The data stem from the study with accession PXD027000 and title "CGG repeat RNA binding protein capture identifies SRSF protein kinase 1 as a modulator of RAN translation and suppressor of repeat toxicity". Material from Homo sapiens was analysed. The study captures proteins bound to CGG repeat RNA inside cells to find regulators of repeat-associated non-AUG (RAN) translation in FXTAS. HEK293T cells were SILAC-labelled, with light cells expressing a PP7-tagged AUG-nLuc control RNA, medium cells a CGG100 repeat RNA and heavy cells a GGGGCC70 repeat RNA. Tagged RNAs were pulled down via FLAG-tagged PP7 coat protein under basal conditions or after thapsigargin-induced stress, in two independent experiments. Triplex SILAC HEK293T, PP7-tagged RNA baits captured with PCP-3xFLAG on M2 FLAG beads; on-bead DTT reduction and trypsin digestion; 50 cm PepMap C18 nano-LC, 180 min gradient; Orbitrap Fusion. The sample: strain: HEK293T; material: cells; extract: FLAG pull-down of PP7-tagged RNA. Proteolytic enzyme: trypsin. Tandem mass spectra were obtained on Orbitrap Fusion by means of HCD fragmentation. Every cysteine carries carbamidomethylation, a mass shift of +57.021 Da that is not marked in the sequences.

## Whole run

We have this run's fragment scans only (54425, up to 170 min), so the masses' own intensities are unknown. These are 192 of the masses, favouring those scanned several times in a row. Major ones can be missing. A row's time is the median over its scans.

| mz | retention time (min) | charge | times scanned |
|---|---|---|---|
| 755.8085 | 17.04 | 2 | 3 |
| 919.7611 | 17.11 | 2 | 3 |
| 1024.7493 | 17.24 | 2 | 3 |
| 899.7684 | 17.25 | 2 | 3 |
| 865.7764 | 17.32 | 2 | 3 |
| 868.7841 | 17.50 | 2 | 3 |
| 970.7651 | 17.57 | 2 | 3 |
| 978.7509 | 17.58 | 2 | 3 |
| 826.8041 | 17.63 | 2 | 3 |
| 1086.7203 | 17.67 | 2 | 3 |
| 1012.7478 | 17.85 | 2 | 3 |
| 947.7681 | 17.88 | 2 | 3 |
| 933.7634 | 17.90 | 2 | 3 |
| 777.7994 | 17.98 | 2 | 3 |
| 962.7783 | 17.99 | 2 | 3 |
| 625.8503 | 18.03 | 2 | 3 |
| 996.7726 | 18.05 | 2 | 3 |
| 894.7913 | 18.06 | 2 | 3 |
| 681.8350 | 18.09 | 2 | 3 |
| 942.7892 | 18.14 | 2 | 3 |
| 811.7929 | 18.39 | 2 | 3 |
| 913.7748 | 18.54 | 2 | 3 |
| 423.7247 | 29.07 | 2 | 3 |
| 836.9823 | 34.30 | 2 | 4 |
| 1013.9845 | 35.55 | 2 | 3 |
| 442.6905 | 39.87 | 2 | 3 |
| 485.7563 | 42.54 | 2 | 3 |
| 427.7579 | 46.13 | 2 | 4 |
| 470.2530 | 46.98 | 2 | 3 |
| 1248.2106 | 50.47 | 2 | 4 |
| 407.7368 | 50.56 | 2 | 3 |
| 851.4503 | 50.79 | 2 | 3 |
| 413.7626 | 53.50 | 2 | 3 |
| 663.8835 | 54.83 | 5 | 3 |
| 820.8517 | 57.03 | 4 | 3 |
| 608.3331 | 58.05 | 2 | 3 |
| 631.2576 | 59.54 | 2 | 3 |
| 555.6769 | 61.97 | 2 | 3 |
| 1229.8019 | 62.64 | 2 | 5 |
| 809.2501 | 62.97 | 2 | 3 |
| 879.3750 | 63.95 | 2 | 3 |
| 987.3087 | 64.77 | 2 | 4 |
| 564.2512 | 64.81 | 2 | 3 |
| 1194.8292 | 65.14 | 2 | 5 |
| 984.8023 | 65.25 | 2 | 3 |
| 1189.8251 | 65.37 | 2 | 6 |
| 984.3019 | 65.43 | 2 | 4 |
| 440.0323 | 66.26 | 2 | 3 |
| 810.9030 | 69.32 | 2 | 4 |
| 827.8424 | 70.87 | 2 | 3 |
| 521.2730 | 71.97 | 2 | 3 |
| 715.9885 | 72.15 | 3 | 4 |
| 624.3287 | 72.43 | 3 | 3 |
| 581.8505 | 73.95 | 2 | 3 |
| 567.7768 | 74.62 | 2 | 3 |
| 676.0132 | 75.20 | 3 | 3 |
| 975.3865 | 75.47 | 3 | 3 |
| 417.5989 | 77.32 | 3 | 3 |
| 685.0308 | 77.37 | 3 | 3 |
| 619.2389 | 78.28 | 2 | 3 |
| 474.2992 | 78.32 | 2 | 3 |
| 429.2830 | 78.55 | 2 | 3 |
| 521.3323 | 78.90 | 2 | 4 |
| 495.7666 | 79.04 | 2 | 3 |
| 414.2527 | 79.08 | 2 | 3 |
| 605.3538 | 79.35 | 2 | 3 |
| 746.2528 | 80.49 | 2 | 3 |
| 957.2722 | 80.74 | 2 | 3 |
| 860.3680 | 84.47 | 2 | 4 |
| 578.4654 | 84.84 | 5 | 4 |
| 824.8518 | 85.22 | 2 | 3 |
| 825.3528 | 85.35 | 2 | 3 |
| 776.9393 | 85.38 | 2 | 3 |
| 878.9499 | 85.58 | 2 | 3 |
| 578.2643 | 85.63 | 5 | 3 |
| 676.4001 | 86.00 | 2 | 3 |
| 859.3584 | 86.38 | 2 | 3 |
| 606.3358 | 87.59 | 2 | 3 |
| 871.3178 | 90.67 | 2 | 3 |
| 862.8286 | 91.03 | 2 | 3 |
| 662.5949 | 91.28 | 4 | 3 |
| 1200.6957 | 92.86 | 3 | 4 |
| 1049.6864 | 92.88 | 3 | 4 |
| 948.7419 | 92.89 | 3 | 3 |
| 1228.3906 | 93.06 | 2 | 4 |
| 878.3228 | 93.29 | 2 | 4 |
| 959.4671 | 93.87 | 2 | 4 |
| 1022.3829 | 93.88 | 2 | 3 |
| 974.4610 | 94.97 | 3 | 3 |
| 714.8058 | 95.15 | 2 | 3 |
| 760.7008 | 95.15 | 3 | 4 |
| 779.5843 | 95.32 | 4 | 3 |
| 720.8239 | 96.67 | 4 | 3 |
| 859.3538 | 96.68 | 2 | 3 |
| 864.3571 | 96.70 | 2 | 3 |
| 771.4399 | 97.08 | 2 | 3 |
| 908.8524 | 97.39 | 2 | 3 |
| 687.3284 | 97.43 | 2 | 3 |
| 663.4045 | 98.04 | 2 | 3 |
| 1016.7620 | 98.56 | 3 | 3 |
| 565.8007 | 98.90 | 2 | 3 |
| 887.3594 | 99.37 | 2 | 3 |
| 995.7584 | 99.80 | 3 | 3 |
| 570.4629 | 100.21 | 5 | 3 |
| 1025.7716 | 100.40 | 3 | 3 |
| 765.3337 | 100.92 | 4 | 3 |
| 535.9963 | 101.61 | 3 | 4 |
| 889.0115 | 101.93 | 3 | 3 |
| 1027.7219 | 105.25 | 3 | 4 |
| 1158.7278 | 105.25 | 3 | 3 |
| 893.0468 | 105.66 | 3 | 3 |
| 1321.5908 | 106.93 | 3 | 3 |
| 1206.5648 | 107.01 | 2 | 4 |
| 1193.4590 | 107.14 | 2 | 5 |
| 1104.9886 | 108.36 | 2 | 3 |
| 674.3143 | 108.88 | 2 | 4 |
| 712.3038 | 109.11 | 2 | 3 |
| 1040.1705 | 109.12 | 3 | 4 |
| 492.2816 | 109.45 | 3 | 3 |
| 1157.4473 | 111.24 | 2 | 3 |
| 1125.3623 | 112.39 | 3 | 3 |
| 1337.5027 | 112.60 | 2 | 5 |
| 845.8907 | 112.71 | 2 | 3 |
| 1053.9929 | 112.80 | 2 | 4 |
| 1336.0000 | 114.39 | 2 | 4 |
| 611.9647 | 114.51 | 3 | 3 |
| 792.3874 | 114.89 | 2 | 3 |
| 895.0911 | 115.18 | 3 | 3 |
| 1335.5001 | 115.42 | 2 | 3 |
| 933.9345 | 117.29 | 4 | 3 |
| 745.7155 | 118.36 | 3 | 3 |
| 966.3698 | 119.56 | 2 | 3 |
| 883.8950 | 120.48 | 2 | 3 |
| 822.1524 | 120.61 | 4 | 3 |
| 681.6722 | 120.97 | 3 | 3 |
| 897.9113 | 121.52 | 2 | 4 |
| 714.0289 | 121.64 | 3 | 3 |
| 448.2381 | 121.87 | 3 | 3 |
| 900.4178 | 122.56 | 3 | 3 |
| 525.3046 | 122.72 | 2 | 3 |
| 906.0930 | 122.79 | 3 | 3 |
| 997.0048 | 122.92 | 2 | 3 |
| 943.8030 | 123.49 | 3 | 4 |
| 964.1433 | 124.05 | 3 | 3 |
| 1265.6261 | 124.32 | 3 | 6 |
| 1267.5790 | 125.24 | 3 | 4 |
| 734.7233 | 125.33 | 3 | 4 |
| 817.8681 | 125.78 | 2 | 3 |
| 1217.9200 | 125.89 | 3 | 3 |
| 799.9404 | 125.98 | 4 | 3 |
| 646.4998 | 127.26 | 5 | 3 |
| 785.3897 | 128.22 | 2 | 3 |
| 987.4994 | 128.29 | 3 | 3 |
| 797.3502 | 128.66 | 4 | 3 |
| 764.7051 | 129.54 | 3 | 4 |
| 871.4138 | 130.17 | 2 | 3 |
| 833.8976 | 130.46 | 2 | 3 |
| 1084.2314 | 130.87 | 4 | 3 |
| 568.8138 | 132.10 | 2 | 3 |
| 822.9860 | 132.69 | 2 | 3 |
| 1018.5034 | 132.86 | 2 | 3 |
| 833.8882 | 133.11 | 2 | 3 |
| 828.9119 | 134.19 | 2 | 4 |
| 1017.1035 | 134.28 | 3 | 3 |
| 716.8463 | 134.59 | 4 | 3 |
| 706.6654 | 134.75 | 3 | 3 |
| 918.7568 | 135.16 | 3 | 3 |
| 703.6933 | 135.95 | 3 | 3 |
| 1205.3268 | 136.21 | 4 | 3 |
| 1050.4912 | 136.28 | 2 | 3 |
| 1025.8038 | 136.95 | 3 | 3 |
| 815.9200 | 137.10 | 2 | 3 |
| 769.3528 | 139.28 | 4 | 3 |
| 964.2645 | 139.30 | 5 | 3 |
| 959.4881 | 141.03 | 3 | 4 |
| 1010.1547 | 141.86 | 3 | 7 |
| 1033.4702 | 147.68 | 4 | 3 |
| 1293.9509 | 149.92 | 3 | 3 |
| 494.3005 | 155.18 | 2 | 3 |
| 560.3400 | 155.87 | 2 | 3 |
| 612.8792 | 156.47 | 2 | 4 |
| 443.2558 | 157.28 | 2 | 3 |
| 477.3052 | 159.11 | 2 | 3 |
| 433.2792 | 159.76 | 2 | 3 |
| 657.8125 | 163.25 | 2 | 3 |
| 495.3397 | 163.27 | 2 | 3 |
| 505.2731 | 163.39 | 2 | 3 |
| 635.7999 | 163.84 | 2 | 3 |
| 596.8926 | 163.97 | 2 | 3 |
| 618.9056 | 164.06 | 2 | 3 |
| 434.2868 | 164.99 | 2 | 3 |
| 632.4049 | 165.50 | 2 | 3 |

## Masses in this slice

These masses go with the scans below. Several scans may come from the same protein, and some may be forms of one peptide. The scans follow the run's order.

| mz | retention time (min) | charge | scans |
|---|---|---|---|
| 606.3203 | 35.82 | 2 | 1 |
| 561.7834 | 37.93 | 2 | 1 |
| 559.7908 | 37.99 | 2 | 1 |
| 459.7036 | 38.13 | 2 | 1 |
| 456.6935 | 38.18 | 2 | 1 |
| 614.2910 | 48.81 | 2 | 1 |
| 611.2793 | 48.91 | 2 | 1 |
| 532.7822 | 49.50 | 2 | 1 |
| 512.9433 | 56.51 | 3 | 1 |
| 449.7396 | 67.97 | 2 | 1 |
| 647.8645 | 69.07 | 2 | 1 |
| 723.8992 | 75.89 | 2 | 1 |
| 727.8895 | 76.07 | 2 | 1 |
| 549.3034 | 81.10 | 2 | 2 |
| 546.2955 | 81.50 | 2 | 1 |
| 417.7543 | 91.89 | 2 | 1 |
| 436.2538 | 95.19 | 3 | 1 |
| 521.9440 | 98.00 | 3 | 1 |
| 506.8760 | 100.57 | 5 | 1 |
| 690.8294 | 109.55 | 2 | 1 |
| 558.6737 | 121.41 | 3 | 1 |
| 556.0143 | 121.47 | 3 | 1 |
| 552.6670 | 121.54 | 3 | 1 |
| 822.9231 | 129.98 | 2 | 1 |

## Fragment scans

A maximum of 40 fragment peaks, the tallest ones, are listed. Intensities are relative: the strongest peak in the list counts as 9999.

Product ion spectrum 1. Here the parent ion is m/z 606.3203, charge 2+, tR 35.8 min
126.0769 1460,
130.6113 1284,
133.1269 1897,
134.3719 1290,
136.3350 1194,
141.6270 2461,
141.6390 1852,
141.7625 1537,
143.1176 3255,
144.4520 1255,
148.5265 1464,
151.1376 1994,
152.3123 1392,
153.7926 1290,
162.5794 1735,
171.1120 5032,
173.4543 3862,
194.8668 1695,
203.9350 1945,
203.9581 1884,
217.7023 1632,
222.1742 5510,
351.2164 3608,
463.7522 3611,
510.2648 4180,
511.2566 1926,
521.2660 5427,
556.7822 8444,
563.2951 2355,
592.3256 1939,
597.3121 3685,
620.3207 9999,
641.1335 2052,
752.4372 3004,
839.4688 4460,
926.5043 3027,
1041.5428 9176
Top hit: VADSSK(+4)GPDEAK(+4) [firm, 99%]
Protein: Heterogeneous nuclear ribonucleoprotein Q (SYNCRIP, O60506)
What each peak is:
- 133.1269: y1-H2O
- 143.1176: a2
- 151.1376: y1
- 171.1120: b2
- 222.1742: y2
- 351.2164: y3
- 463.7522: y9++
- 521.2660: y10++
- 556.7822: y11++
- 563.2951: y5
- 592.3256: b6
- 597.3121: precursor-H2O++
- 620.3207: y6
- 752.4372: y7
- 839.4688: y8
- 926.5043: y9

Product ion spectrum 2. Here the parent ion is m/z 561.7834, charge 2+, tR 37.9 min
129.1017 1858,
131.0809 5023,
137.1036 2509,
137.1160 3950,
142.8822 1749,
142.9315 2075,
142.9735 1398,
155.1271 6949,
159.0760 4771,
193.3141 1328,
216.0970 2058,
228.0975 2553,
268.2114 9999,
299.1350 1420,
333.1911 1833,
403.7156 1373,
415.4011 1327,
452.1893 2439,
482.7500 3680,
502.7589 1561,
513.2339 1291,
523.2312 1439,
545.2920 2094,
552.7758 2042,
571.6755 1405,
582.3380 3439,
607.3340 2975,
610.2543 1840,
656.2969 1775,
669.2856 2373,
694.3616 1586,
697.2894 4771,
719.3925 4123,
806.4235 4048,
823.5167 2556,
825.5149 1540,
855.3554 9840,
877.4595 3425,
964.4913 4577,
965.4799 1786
Top hit: SASASHQADIK(+8) [firm, 99%]
Protein: Delta(14)-sterol reductase LBR (LBR, Q14739)
What each peak is:
- 131.0809: a2
- 137.1160: y1-H2O
- 155.1271: y1
- 159.0760: b2
- 228.0975: b3-H2O
- 268.2114: y2
- 299.1350: b4-H2O
- 403.7156: y7++
- 452.1893: int HQAD
- 482.7500: y9++
- 552.7758: precursor-H2O++
- 582.3380: y5
- 719.3925: y6
- 806.4235: y7
- 855.3554: b9
- 877.4595: y8
- 964.4913: y9

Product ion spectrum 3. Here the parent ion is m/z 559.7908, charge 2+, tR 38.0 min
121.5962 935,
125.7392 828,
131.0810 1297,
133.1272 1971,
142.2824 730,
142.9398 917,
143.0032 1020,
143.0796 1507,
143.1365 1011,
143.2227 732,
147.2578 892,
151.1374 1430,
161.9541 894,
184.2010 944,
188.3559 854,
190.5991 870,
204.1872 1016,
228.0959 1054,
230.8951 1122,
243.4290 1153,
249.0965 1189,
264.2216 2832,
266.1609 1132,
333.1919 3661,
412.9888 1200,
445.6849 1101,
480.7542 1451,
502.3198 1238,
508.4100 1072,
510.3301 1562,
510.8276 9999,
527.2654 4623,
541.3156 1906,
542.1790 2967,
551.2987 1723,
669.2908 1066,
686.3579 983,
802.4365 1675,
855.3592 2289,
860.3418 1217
Against scan 2, this peptide measures about 3.99 Da lighter. The peaks in common include scan 2's b9. Moved by the same mass, divided by the ion's charge: scan 2's y1 to 151.1374, y2 to 264.2216, y7 to 802.4365, y9++ to 480.7542.
Top hit: SASASHQADIK(+4) [firm, 99%]
Protein: Delta(14)-sterol reductase LBR (LBR, Q14739)
What each peak is:
- 131.0810: a2
- 133.1272: y1-H2O
- 151.1374: y1
- 228.0959: b3-H2O
- 264.2216: y2
- 480.7542: y9++
- 669.2908: b7
- 802.4365: y7
- 855.3592: b9

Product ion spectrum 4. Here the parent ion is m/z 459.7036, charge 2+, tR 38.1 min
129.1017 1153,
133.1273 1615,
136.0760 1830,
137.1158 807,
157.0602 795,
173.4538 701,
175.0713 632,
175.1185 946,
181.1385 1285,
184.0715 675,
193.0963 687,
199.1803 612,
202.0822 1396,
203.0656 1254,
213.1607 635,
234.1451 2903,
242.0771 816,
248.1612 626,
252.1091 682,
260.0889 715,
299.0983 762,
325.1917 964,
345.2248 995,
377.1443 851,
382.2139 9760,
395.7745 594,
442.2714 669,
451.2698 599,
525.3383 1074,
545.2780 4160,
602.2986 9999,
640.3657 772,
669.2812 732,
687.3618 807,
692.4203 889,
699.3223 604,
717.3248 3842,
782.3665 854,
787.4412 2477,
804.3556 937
Top hit: GGSDGYGSGR(+6) [firm, 99%]
Protein: Heterogeneous nuclear ribonucleoproteins A2/B1 (HNRNPA2B1, P22626)
What each peak is:
- 136.0760: imm Y
- 175.0713: int SD-CO
- 181.1385: y1
- 184.0715: b3-H2O
- 202.0822: b3
- 203.0656: int SD
- 242.0771: int GSD-H2O
- 260.0889: int GSD
- 299.0983: b4-H2O
- 325.1917: y3
- 382.2139: y4
- 545.2780: y5
- 602.2986: y6
- 717.3248: y7
- 804.3556: y8

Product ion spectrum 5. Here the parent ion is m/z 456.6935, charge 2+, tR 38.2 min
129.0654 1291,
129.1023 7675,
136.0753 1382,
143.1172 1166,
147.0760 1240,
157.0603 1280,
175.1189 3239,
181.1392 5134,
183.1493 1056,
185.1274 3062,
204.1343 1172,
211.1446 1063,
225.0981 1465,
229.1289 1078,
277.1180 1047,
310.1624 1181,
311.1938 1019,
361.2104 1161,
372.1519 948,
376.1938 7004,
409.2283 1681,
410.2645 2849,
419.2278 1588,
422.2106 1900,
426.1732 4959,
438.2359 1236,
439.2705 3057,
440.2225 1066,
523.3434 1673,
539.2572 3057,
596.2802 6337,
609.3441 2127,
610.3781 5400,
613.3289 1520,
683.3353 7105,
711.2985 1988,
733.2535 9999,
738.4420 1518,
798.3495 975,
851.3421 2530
Against scan 4, the neutral mass is about 6.02 Da lighter. Moved by the same mass: scan 4's y1 to 175.1189, y4 to 376.1938, y5 to 539.2572, y6 to 596.2802, y7 to 711.2985.
Top hit: GGSDGYGSGR [firm, 99%]
Protein: Heterogeneous nuclear ribonucleoproteins A2/B1 (HNRNPA2B1, P22626)
What each peak is:
- 136.0753: imm Y
- 175.1189: y1
- 376.1938: y4
- 539.2572: y5
- 596.2802: y6
- 711.2985: y7

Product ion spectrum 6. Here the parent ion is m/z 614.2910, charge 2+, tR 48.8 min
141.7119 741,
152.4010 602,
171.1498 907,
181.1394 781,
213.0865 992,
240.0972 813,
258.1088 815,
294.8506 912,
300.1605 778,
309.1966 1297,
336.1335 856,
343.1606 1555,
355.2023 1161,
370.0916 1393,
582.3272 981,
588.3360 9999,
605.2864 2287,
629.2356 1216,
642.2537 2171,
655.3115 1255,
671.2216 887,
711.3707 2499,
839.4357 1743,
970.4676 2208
Top hit: QEMQEVQSSR(+6) [firm, 99%]
Protein: Heterogeneous nuclear ribonucleoproteins A2/B1 (HNRNPA2B1, P22626)
What each peak is:
- 181.1394: y1
- 240.0972: b2-H2O
- 258.1088: b2
- 355.2023: y3
- 582.3272: y5
- 605.2864: precursor-H2O++
- 711.3707: y6
- 839.4357: y7
- 970.4676: y8

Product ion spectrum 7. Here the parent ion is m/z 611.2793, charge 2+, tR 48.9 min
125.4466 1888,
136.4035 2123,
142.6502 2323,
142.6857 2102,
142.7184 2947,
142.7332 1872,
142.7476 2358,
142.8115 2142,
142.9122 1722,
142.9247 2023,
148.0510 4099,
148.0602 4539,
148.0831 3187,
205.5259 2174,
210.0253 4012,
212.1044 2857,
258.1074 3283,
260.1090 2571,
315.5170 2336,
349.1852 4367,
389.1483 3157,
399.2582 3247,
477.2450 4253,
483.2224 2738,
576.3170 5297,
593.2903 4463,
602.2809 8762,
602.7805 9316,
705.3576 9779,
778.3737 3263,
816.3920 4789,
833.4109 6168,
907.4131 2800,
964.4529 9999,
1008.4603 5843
Against scan 6, the neutral mass is about 6.02 Da lighter. The peaks in common include scan 6's b2. Shifted by that mass: that scan's y3 to 349.1852, y5 to 576.3170, y6 to 705.3576, y7 to 833.4109, y8 to 964.4529.
Top hit: QEMQEVQSSR [firm, 99%]
Protein: Heterogeneous nuclear ribonucleoproteins A2/B1 (HNRNPA2B1, P22626)
What each peak is:
- 258.1074: b2
- 260.1090: int MQ
- 349.1852: y3
- 389.1483: b3
- 477.2450: y4
- 576.3170: y5
- 602.2809: precursor-H2O++
- 602.7805: precursor-H2O++ M+1
- 705.3576: y6
- 816.3920: y7-NH3
- 833.4109: y7
- 964.4529: y8

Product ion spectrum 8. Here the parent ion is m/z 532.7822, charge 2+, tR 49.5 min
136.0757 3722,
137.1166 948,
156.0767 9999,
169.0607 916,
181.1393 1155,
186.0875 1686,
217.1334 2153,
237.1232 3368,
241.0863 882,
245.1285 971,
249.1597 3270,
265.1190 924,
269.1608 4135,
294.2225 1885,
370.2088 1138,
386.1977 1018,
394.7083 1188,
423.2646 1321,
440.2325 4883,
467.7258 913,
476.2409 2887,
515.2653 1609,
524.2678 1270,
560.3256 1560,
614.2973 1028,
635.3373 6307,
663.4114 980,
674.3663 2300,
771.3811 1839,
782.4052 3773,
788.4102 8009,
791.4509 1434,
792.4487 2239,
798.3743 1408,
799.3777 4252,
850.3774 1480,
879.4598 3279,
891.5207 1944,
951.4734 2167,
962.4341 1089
Top hit: LYNNHEIR(+6) [firm, 99%]
Protein: Heterogeneous nuclear ribonucleoprotein Q (SYNCRIP, O60506)
What each peak is:
- 136.0757: imm Y
- 181.1393: y1
- 249.1597: a2
- 294.2225: y2
- 386.1977: y6-NH3++
- 394.7083: y6++
- 423.2646: y3
- 467.7258: y7-NH3++
- 476.2409: y7++
- 524.2678: precursor-NH3++
- 560.3256: y4
- 674.3663: y5
- 771.3811: y6-NH3
- 788.4102: y6
- 951.4734: y7

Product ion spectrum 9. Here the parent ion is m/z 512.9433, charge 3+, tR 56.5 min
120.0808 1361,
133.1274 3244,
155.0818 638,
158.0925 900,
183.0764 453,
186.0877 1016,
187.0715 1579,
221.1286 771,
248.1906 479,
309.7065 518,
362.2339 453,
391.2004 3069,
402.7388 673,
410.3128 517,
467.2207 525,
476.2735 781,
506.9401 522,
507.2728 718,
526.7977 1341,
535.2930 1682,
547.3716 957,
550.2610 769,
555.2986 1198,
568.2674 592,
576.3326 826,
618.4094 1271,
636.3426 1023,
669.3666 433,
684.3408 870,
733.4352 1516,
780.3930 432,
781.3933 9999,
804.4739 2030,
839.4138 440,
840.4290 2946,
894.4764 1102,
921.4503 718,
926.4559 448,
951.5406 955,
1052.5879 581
Top hit: QAGEVTFADAHR(+6)PK(+4) [firm, 99%]
Protein: Serine/arginine-rich splicing factor 5 (SRSF5, Q13243)
What each peak is:
- 120.0808: imm F
- 133.1274: y1-H2O
- 183.0764: b2-NH3
- 248.1906: y2
- 309.7065: y5++
- 402.7388: y7++
- 410.3128: y3
- 467.2207: b5-H2O
- 476.2735: y8++
- 506.9401: precursor-H2O+++
- 507.2728: precursor-NH3+++
- 526.7977: y9++
- 547.3716: y4
- 568.2674: b6-H2O
- 576.3326: y10++
- 618.4094: y5
- 669.3666: y12++
- 733.4352: y6
- 804.4739: y7
- 951.5406: y8
- 1052.5879: y9

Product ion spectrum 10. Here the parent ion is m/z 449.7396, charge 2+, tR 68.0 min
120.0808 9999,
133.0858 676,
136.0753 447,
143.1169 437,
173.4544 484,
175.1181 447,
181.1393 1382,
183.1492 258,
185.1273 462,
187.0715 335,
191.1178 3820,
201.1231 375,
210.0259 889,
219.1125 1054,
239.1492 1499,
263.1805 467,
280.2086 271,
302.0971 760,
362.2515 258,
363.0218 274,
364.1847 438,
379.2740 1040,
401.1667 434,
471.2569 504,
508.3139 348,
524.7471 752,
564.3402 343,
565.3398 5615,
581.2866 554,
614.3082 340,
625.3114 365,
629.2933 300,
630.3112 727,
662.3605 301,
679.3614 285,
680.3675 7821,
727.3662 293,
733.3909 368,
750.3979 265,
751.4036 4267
Top hit: FADGEVVR(+6) [firm, 99%]
Protein: Delta(14)-sterol reductase LBR (LBR, Q14739)
What each peak is:
- 120.0808: imm F
- 181.1393: y1
- 187.0715: int AD
- 191.1178: a2
- 219.1125: b2
- 263.1805: y2-NH3
- 280.2086: y2
- 302.0971: int DGE
- 362.2515: y3-NH3
- 379.2740: y3
- 401.1667: int DGEV
- 508.3139: y4
- 565.3398: y5
- 662.3605: y6-H2O
- 680.3675: y6
- 733.3909: y7-H2O
- 751.4036: y7

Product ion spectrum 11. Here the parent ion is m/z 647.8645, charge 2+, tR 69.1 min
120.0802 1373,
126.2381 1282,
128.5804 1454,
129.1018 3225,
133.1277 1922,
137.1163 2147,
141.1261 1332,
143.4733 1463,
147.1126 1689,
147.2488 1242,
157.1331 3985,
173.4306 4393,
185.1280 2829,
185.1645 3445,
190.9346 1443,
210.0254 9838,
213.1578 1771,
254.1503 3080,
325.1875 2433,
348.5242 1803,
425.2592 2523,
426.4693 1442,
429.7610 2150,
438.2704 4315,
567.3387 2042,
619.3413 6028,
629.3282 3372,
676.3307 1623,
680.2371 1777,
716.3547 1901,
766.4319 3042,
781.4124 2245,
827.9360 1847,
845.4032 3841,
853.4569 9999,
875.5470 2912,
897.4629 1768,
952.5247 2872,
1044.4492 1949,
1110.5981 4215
Top hit: ALSAVSAQAAAAQK(+8) [good, 90%]
Protein: Transcription initiation factor TFIID subunit 4 (TAF4, O00268)
What each peak is:
- 137.1163: y1-H2O
- 157.1331: a2
- 185.1280: b2
- 254.1503: b3-H2O
- 325.1875: b4-H2O
- 425.2592: y4
- 567.3387: y6
- 766.4319: y8
- 781.4124: b9-H2O
- 853.4569: y9
- 952.5247: y10
- 1110.5981: y12

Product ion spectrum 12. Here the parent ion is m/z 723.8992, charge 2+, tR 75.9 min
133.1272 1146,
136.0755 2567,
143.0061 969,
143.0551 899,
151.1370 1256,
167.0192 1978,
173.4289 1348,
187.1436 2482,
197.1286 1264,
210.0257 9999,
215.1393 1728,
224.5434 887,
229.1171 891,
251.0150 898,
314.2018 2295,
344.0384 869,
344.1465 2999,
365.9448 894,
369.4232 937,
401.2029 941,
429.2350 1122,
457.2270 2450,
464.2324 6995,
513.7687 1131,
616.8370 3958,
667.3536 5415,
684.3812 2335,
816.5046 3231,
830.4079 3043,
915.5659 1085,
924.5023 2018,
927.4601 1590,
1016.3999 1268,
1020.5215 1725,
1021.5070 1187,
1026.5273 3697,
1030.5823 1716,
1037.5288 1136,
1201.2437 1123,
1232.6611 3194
Top hit: LTSDDVK(+4)EQIYK(+4) [firm, 99%]
Protein: Small ribosomal subunit protein uS15 (RPS13, P62277)
What each peak is:
- 133.1272: y1-H2O
- 136.0755: imm Y
- 151.1370: y1
- 187.1436: a2
- 197.1286: b2-H2O
- 215.1393: b2
- 314.2018: y2
- 616.8370: y10++
- 667.3536: y11++
- 684.3812: y5
- 816.5046: y6
- 915.5659: y7
- 1020.5215: b9
- 1030.5823: y8
- 1232.6611: y10

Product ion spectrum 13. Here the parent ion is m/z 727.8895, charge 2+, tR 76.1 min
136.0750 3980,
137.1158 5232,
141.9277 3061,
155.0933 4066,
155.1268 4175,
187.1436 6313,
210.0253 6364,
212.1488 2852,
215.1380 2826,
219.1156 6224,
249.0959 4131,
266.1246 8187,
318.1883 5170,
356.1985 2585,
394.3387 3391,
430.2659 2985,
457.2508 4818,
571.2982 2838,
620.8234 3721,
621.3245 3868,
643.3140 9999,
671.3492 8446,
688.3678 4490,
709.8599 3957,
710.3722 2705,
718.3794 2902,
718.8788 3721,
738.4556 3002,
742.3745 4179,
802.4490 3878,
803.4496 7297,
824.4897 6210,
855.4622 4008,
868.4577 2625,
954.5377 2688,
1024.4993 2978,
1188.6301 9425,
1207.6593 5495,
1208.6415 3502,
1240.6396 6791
Relative to scan 12, this peptide measures about 7.98 Da heavier. The peaks in common include that scan's b2. Shifted by that mass, divided by the ion's charge: scan 12's y6 to 824.4897, y10 to 1240.6396, y10++ to 620.8234, y11++ to 671.3492.
Top hit: LTSDDVK(+8)EQIYK(+8) [firm, 99%]
Protein: Small ribosomal subunit protein uS15 (RPS13, P62277)
What each peak is:
- 136.0750: imm Y
- 137.1158: y1-H2O
- 155.1268: y1
- 187.1436: a2
- 215.1380: b2
- 318.1883: y2
- 620.8234: y10++
- 621.3245: y10++ M+1
- 671.3492: y11++
- 688.3678: y5
- 718.8788: precursor-H2O++
- 824.4897: y6
- 1024.4993: b9
- 1240.6396: y10

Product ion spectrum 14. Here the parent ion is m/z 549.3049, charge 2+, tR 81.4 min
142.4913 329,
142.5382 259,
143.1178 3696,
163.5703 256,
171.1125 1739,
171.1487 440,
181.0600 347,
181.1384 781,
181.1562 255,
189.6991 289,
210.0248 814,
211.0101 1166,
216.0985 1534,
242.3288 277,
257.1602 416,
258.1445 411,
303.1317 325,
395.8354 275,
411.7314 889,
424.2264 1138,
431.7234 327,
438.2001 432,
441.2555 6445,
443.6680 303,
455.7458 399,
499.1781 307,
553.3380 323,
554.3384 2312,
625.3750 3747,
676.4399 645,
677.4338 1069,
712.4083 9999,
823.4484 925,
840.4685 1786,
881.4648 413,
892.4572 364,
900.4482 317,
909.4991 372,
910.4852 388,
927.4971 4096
Top hit: GLSQSALPYR(+6) [firm, 99%]
Protein: Small ribosomal subunit protein uS15 (RPS13, P62277)
What each peak is:
- 143.1178: a2
- 171.1125: b2
- 181.1384: y1
- 216.0985: int SQ
- 258.1445: b3
- 303.1317: int SQS
- 411.7314: y7-H2O++
- 424.2264: y3-NH3
- 441.2555: y3
- 554.3384: y4
- 625.3750: y5
- 712.4083: y6
- 840.4685: y7
- 900.4482: b9-NH3
- 927.4971: y8

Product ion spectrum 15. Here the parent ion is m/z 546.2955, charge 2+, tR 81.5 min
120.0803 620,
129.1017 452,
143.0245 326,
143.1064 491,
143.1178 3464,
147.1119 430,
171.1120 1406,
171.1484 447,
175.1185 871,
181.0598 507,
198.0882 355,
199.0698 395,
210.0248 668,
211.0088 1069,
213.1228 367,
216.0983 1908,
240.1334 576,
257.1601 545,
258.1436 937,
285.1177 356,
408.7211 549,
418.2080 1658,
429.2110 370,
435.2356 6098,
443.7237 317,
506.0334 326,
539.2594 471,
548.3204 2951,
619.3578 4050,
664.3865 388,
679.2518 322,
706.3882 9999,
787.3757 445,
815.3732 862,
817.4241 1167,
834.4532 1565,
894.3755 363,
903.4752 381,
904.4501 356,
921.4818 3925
Compared with scan 14, the neutral mass is about 6.02 Da lighter. The peaks in common include that scan's b2 and b3. Moved by the same mass: that scan's y1 to 175.1185, y3 to 435.2356, y4 to 548.3204, y5 to 619.3578, y6 to 706.3882.
Top hit: GLSQSALPYR [firm, 99%]
Protein: Small ribosomal subunit protein uS15 (RPS13, P62277)
What each peak is:
- 143.1178: a2
- 171.1120: b2
- 175.1185: y1
- 198.0882: int SQ-H2O
- 216.0983: int SQ
- 240.1334: b3-H2O
- 258.1436: b3
- 408.7211: y7-H2O++
- 418.2080: y3-NH3
- 435.2356: y3
- 548.3204: y4
- 619.3578: y5
- 706.3882: y6
- 817.4241: y7-NH3
- 834.4532: y7
- 903.4752: y8-H2O
- 904.4501: y8-NH3
- 921.4818: y8

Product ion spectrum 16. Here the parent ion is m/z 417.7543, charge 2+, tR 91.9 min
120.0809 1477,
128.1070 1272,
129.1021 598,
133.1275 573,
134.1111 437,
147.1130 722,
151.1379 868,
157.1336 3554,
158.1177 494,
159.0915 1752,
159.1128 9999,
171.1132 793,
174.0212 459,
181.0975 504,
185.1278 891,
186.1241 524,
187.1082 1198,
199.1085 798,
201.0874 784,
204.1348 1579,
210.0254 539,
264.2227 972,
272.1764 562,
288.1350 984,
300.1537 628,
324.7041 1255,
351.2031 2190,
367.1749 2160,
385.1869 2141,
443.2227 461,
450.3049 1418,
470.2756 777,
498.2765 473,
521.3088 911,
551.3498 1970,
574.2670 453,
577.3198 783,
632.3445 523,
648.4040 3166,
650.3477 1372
Top hit: SVPTWLK(+4) [firm, 99%]
Protein: Small ribosomal subunit protein uS15 (RPS13, P62277)
What each peak is:
- 133.1275: y1-H2O
- 134.1111: y1-NH3
- 151.1379: y1
- 159.0915: imm W
- 159.1128: a2
- 171.1132: int PT-CO
- 181.0975: int PT-H2O
- 187.1082: b2
- 199.1085: int PT
- 264.2227: y2
- 288.1350: int TW
- 324.7041: y5++
- 367.1749: int PTW-H2O
- 385.1869: int PTW
- 450.3049: y3
- 551.3498: y4
- 648.4040: y5

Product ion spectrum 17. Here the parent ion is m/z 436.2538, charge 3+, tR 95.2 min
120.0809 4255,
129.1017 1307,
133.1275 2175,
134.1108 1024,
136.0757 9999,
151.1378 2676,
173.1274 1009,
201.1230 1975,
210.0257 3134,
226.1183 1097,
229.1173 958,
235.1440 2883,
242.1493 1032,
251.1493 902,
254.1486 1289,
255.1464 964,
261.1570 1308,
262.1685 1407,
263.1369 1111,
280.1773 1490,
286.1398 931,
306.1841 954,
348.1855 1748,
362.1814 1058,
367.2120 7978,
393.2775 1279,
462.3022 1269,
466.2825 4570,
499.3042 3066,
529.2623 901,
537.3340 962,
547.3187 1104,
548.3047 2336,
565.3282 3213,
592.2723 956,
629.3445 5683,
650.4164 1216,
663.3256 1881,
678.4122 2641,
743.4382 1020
Top hit: K(+4)FLDGIYVSEK(+4) [firm, 99%]
Protein: Large ribosomal subunit protein uL6 (RPL9, P32969)
What each peak is:
- 120.0809: imm F
- 133.1275: y1-H2O
- 134.1108: y1-NH3
- 136.0757: imm Y
- 151.1378: y1
- 201.1230: int LD-CO
- 229.1173: int LD
- 235.1440: int YV-CO
- 262.1685: y2-H2O
- 263.1369: int YV
- 280.1773: y2
- 286.1398: int LDG
- 367.2120: y3
- 393.2775: b3
- 466.2825: y4
- 537.3340: a5
- 547.3187: b5-H2O
- 548.3047: b5-NH3
- 565.3282: b5
- 629.3445: y5
- 650.4164: a6
- 678.4122: b6

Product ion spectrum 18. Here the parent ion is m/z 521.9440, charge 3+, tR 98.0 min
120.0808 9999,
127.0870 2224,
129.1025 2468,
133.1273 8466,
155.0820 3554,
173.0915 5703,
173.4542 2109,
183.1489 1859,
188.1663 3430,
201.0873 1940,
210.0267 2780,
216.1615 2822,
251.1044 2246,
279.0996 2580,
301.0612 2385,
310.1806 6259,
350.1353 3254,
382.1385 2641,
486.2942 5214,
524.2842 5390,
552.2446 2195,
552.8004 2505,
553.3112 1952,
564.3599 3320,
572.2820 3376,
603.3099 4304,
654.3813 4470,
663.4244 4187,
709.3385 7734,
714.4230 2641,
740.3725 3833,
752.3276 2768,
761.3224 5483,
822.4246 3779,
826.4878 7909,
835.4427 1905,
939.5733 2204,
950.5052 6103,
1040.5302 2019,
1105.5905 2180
Top hit: LK(+4)DYAFIHFDER(+6) [fair, 75%]
Protein: Heterogeneous nuclear ribonucleoprotein Q (SYNCRIP, O60506), if the peptide is right
What each peak is:
- 120.0808: imm F
- 310.1806: y2
- 350.1353: int DYA
- 572.2820: y4
- 709.3385: y5
- 822.4246: y6
- 1040.5302: y8

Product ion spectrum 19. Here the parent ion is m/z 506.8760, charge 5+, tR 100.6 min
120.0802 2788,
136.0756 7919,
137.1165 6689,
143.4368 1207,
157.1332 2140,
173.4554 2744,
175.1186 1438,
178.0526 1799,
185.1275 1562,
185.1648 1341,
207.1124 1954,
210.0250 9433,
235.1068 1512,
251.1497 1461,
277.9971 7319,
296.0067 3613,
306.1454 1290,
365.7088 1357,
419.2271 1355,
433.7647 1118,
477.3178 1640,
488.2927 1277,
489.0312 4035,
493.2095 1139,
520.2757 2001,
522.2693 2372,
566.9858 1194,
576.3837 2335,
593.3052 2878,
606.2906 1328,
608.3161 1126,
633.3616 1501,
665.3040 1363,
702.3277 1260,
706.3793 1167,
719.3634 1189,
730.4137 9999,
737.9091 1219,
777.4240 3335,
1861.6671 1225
Top hit: YK(+8)DGTELELK(+8)ENDIK(+8)PLTSFR(+10) [good, 90%]
Protein: Delta(14)-sterol reductase LBR (LBR, Q14739)
What each peak is:
- 120.0802: imm F
- 136.0756: imm Y
- 185.1275: y1
- 365.7088: y6++
- 419.2271: y3
- 433.7647: y7++
- 520.2757: y4
- 633.3616: y5
- 730.4137: y6

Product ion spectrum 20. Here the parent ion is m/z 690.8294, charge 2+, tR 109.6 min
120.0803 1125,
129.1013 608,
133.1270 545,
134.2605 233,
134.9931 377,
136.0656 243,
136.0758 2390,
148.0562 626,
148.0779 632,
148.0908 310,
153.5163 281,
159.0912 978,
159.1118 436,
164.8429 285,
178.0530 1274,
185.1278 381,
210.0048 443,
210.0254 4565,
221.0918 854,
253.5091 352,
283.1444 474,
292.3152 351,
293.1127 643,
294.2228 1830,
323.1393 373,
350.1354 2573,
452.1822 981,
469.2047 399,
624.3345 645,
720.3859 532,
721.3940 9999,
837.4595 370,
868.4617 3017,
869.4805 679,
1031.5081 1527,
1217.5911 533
Top hit: YGEYFPGTGDLR(+6) [firm, 99%]
Protein: Histone deacetylase 2 (HDAC2, Q92769) (or a close relative)
What each peak is:
- 120.0803: imm F
- 136.0758: imm Y
- 221.0918: b2
- 293.1127: int EY
- 294.2228: y2
- 350.1354: b3
- 624.3345: y6
- 721.3940: y7
- 868.4617: y8
- 1217.5911: y11

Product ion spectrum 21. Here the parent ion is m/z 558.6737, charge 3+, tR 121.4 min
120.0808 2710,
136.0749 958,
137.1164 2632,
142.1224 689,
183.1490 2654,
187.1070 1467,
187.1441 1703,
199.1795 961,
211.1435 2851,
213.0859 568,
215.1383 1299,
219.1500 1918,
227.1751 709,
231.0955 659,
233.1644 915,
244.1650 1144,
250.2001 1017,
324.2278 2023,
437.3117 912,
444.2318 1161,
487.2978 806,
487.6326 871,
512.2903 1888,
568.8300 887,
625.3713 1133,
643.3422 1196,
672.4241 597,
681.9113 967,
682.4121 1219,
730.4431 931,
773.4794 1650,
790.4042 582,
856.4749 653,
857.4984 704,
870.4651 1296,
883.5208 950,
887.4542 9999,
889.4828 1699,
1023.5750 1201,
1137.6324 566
Top hit: LTPLILK(+8)PFGNSISR(+10) [firm, 99%]
Protein: Delta(14)-sterol reductase LBR (LBR, Q14739)
What each peak is:
- 120.0808: imm F
- 183.1490: int PL-CO
- 187.1441: a2
- 199.1795: int LI-CO
- 211.1435: int PL
- 215.1383: b2
- 227.1751: int LI
- 250.2001: int LK(+8)
- 324.2278: int PLI
- 437.3117: int PLIL
- 444.2318: y8++
- 487.2978: y13+++
- 487.6326: y13+++ M+1
- 512.2903: y9++
- 568.8300: y10++
- 625.3713: y11++
- 643.3422: y6
- 681.9113: y12++
- 682.4121: y12++ M+1
- 730.4431: y13++
- 790.4042: y7
- 887.4542: y8
- 1023.5750: y9

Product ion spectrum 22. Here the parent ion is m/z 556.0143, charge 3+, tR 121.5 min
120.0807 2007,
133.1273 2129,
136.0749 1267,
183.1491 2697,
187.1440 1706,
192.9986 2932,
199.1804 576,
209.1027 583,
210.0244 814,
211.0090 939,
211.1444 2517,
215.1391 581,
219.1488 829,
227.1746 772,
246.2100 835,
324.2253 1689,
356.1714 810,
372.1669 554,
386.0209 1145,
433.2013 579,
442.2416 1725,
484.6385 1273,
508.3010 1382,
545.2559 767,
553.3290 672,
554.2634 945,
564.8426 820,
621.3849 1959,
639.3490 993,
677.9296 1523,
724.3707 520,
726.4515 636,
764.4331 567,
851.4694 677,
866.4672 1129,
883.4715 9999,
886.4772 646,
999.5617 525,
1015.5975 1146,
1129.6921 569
Compared with scan 21, the neutral mass is about 7.98 Da lighter. Recurring here: that scan's b2. Moved by the same mass, divided by the ion's charge: that scan's y9 to 1015.5975, y9++ to 508.3010, y10++ to 564.8426, y11++ to 621.3849, y12++ to 677.9296.
Top hit: LTPLILK(+4)PFGNSISR(+6) [firm, 99%]
Protein: Delta(14)-sterol reductase LBR (LBR, Q14739)
What each peak is:
- 120.0807: imm F
- 183.1491: int PL-CO
- 187.1440: a2
- 199.1804: int LI-CO
- 211.1444: int PL
- 215.1391: b2
- 227.1746: int LI
- 246.2100: int LK(+4)
- 442.2416: y8++
- 484.6385: y13+++
- 508.3010: y9++
- 564.8426: y10++
- 621.3849: y11++
- 639.3490: y6
- 677.9296: y12++
- 726.4515: y13++
- 883.4715: y8
- 1015.5975: y9

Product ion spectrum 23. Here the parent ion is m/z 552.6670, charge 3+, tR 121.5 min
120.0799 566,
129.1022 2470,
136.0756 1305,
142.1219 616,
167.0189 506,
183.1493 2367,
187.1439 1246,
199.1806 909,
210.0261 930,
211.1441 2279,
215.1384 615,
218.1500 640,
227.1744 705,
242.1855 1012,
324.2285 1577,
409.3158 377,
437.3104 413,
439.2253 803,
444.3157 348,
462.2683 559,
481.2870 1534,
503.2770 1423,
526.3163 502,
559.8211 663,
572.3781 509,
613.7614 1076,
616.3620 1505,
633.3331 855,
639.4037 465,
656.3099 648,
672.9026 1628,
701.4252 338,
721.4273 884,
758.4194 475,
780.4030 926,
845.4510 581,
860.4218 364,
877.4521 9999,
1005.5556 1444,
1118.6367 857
Relative to scan 22, the neutral mass is about 10.04 Da lighter. Shared peaks include scan 22's b2. Moved by the same mass, divided by the ion's charge: that scan's y9 to 1005.5556, y9++ to 503.2770, y10++ to 559.8211, y11++ to 616.3620, y12++ to 672.9026.
Top hit: LTPLILKPFGNSISR [firm, 99%]
Protein: Delta(14)-sterol reductase LBR (LBR, Q14739)
What each peak is:
- 120.0799: imm F
- 183.1493: int PL-CO
- 187.1439: a2
- 199.1806: int LI-CO
- 211.1441: int PL
- 215.1384: b2
- 227.1744: int LI
- 242.1855: int LK
- 324.2285: int PLI
- 437.3104: int PLIL
- 439.2253: y8++
- 462.2683: y4
- 481.2870: y13+++
- 503.2770: y9++
- 559.8211: y10++
- 616.3620: y11++
- 633.3331: y6
- 672.9026: y12++
- 721.4273: y13++
- 780.4030: y7
- 860.4218: y8-NH3
- 877.4521: y8
- 1005.5556: y9
- 1118.6367: y10

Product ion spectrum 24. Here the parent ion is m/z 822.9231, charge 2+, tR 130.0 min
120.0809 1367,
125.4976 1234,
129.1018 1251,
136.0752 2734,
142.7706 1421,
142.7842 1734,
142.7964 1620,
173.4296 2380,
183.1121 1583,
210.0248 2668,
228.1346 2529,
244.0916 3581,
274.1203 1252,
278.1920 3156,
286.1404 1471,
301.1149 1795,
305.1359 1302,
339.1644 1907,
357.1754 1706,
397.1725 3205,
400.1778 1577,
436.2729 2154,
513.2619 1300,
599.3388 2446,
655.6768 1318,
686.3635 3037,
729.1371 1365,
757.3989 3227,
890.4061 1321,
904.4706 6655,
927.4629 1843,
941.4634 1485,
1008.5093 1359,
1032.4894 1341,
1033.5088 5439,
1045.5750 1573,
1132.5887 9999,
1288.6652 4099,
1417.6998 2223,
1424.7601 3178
Top hit: LNEGVVEFASYGDLK(+4) [firm, 99%]
Protein: Serine/arginine-rich splicing factor 5 (SRSF5, Q13243)
What each peak is:
- 120.0809: imm F
- 136.0752: imm Y
- 228.1346: b2
- 244.0916: int NE
- 286.1404: int EGV
- 301.1149: int NEG
- 339.1644: b3-H2O
- 357.1754: b3
- 397.1725: b4-NH3
- 436.2729: y4
- 513.2619: b5
- 599.3388: y5
- 686.3635: y6
- 757.3989: y7
- 904.4706: y8
- 941.4634: b9-H2O
- 1033.5088: y9
- 1132.5887: y10
- 1288.6652: y12
- 1417.6998: y13

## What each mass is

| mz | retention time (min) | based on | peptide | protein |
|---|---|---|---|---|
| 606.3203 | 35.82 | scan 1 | VADSSK(+4)GPDEAK(+4) | SYNCRIP |
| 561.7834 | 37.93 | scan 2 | SASASHQADIK(+8) | LBR |
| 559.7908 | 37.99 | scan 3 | SASASHQADIK(+4) | LBR |
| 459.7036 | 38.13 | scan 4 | GGSDGYGSGR(+6) | HNRNPA2B1 |
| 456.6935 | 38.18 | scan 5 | GGSDGYGSGR | HNRNPA2B1 |
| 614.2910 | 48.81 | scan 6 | QEMQEVQSSR(+6) | HNRNPA2B1 |
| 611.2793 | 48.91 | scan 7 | QEMQEVQSSR | HNRNPA2B1 |
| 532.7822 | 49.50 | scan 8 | LYNNHEIR(+6) | SYNCRIP |
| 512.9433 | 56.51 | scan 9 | QAGEVTFADAHR(+6)PK(+4) | SRSF5 |
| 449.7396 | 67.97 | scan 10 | FADGEVVR(+6) | LBR |
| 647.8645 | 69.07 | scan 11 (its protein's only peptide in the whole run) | ALSAVSAQAAAAQK(+8) | TAF4 (rests on one peptide) |
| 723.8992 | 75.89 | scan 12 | LTSDDVK(+4)EQIYK(+4) | RPS13 |
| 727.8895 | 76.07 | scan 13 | LTSDDVK(+8)EQIYK(+8) | RPS13 |
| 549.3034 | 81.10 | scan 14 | GLSQSALPYR(+6) | RPS13 |
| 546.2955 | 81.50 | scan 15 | GLSQSALPYR | RPS13 |
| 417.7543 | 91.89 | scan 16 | SVPTWLK(+4) | RPS13 |
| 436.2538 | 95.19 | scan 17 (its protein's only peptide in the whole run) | K(+4)FLDGIYVSEK(+4) | RPL9 (rests on one peptide) |
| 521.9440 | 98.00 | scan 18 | LK(+4)DYAFIHFDER(+6) (uncertain) | SYNCRIP, if the peptide is right |
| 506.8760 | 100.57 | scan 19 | YK(+8)DGTELELK(+8)ENDIK(+8)PLTSFR(+10) | LBR |
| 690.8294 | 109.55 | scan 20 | YGEYFPGTGDLR(+6) | HDAC2 (or a close relative) |
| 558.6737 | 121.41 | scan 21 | LTPLILK(+8)PFGNSISR(+10) | LBR |
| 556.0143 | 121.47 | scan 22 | LTPLILK(+4)PFGNSISR(+6) | LBR |
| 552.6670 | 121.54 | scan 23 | LTPLILKPFGNSISR | LBR |
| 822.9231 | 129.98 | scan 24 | LNEGVVEFASYGDLK(+4) | SRSF5 |

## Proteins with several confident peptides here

- Scans 1 and 8: 2 peptides of Heterogeneous nuclear ribonucleoprotein Q (SYNCRIP, O60506). These scans cover residues 112-123 and 222-229 of its 623 residues. Scan 18 may belong here too.
- Scans 2, 3, 10, 19, 21, 22 and 23: 4 peptides of Delta(14)-sterol reductase LBR (LBR, Q14739). These scans cover residues 6-13, 41-61, 97-107 and 117-131 of its 615 residues.
- Scans 4, 5, 6 and 7: 2 peptides of Heterogeneous nuclear ribonucleoproteins A2/B1 (HNRNPA2B1, P22626). These scans cover residues 191-200 and 229-238 of its 353 residues.
- Scans 9 and 24: 2 peptides of Serine/arginine-rich splicing factor 5 (SRSF5, Q13243). These scans cover residues 130-158 of its 272 residues.
- Scans 12, 13, 14, 15 and 16: 3 peptides of Small ribosomal subunit protein uS15 (RPS13, P62277). These scans cover residues 10-19 and 21-39 of its 151 residues.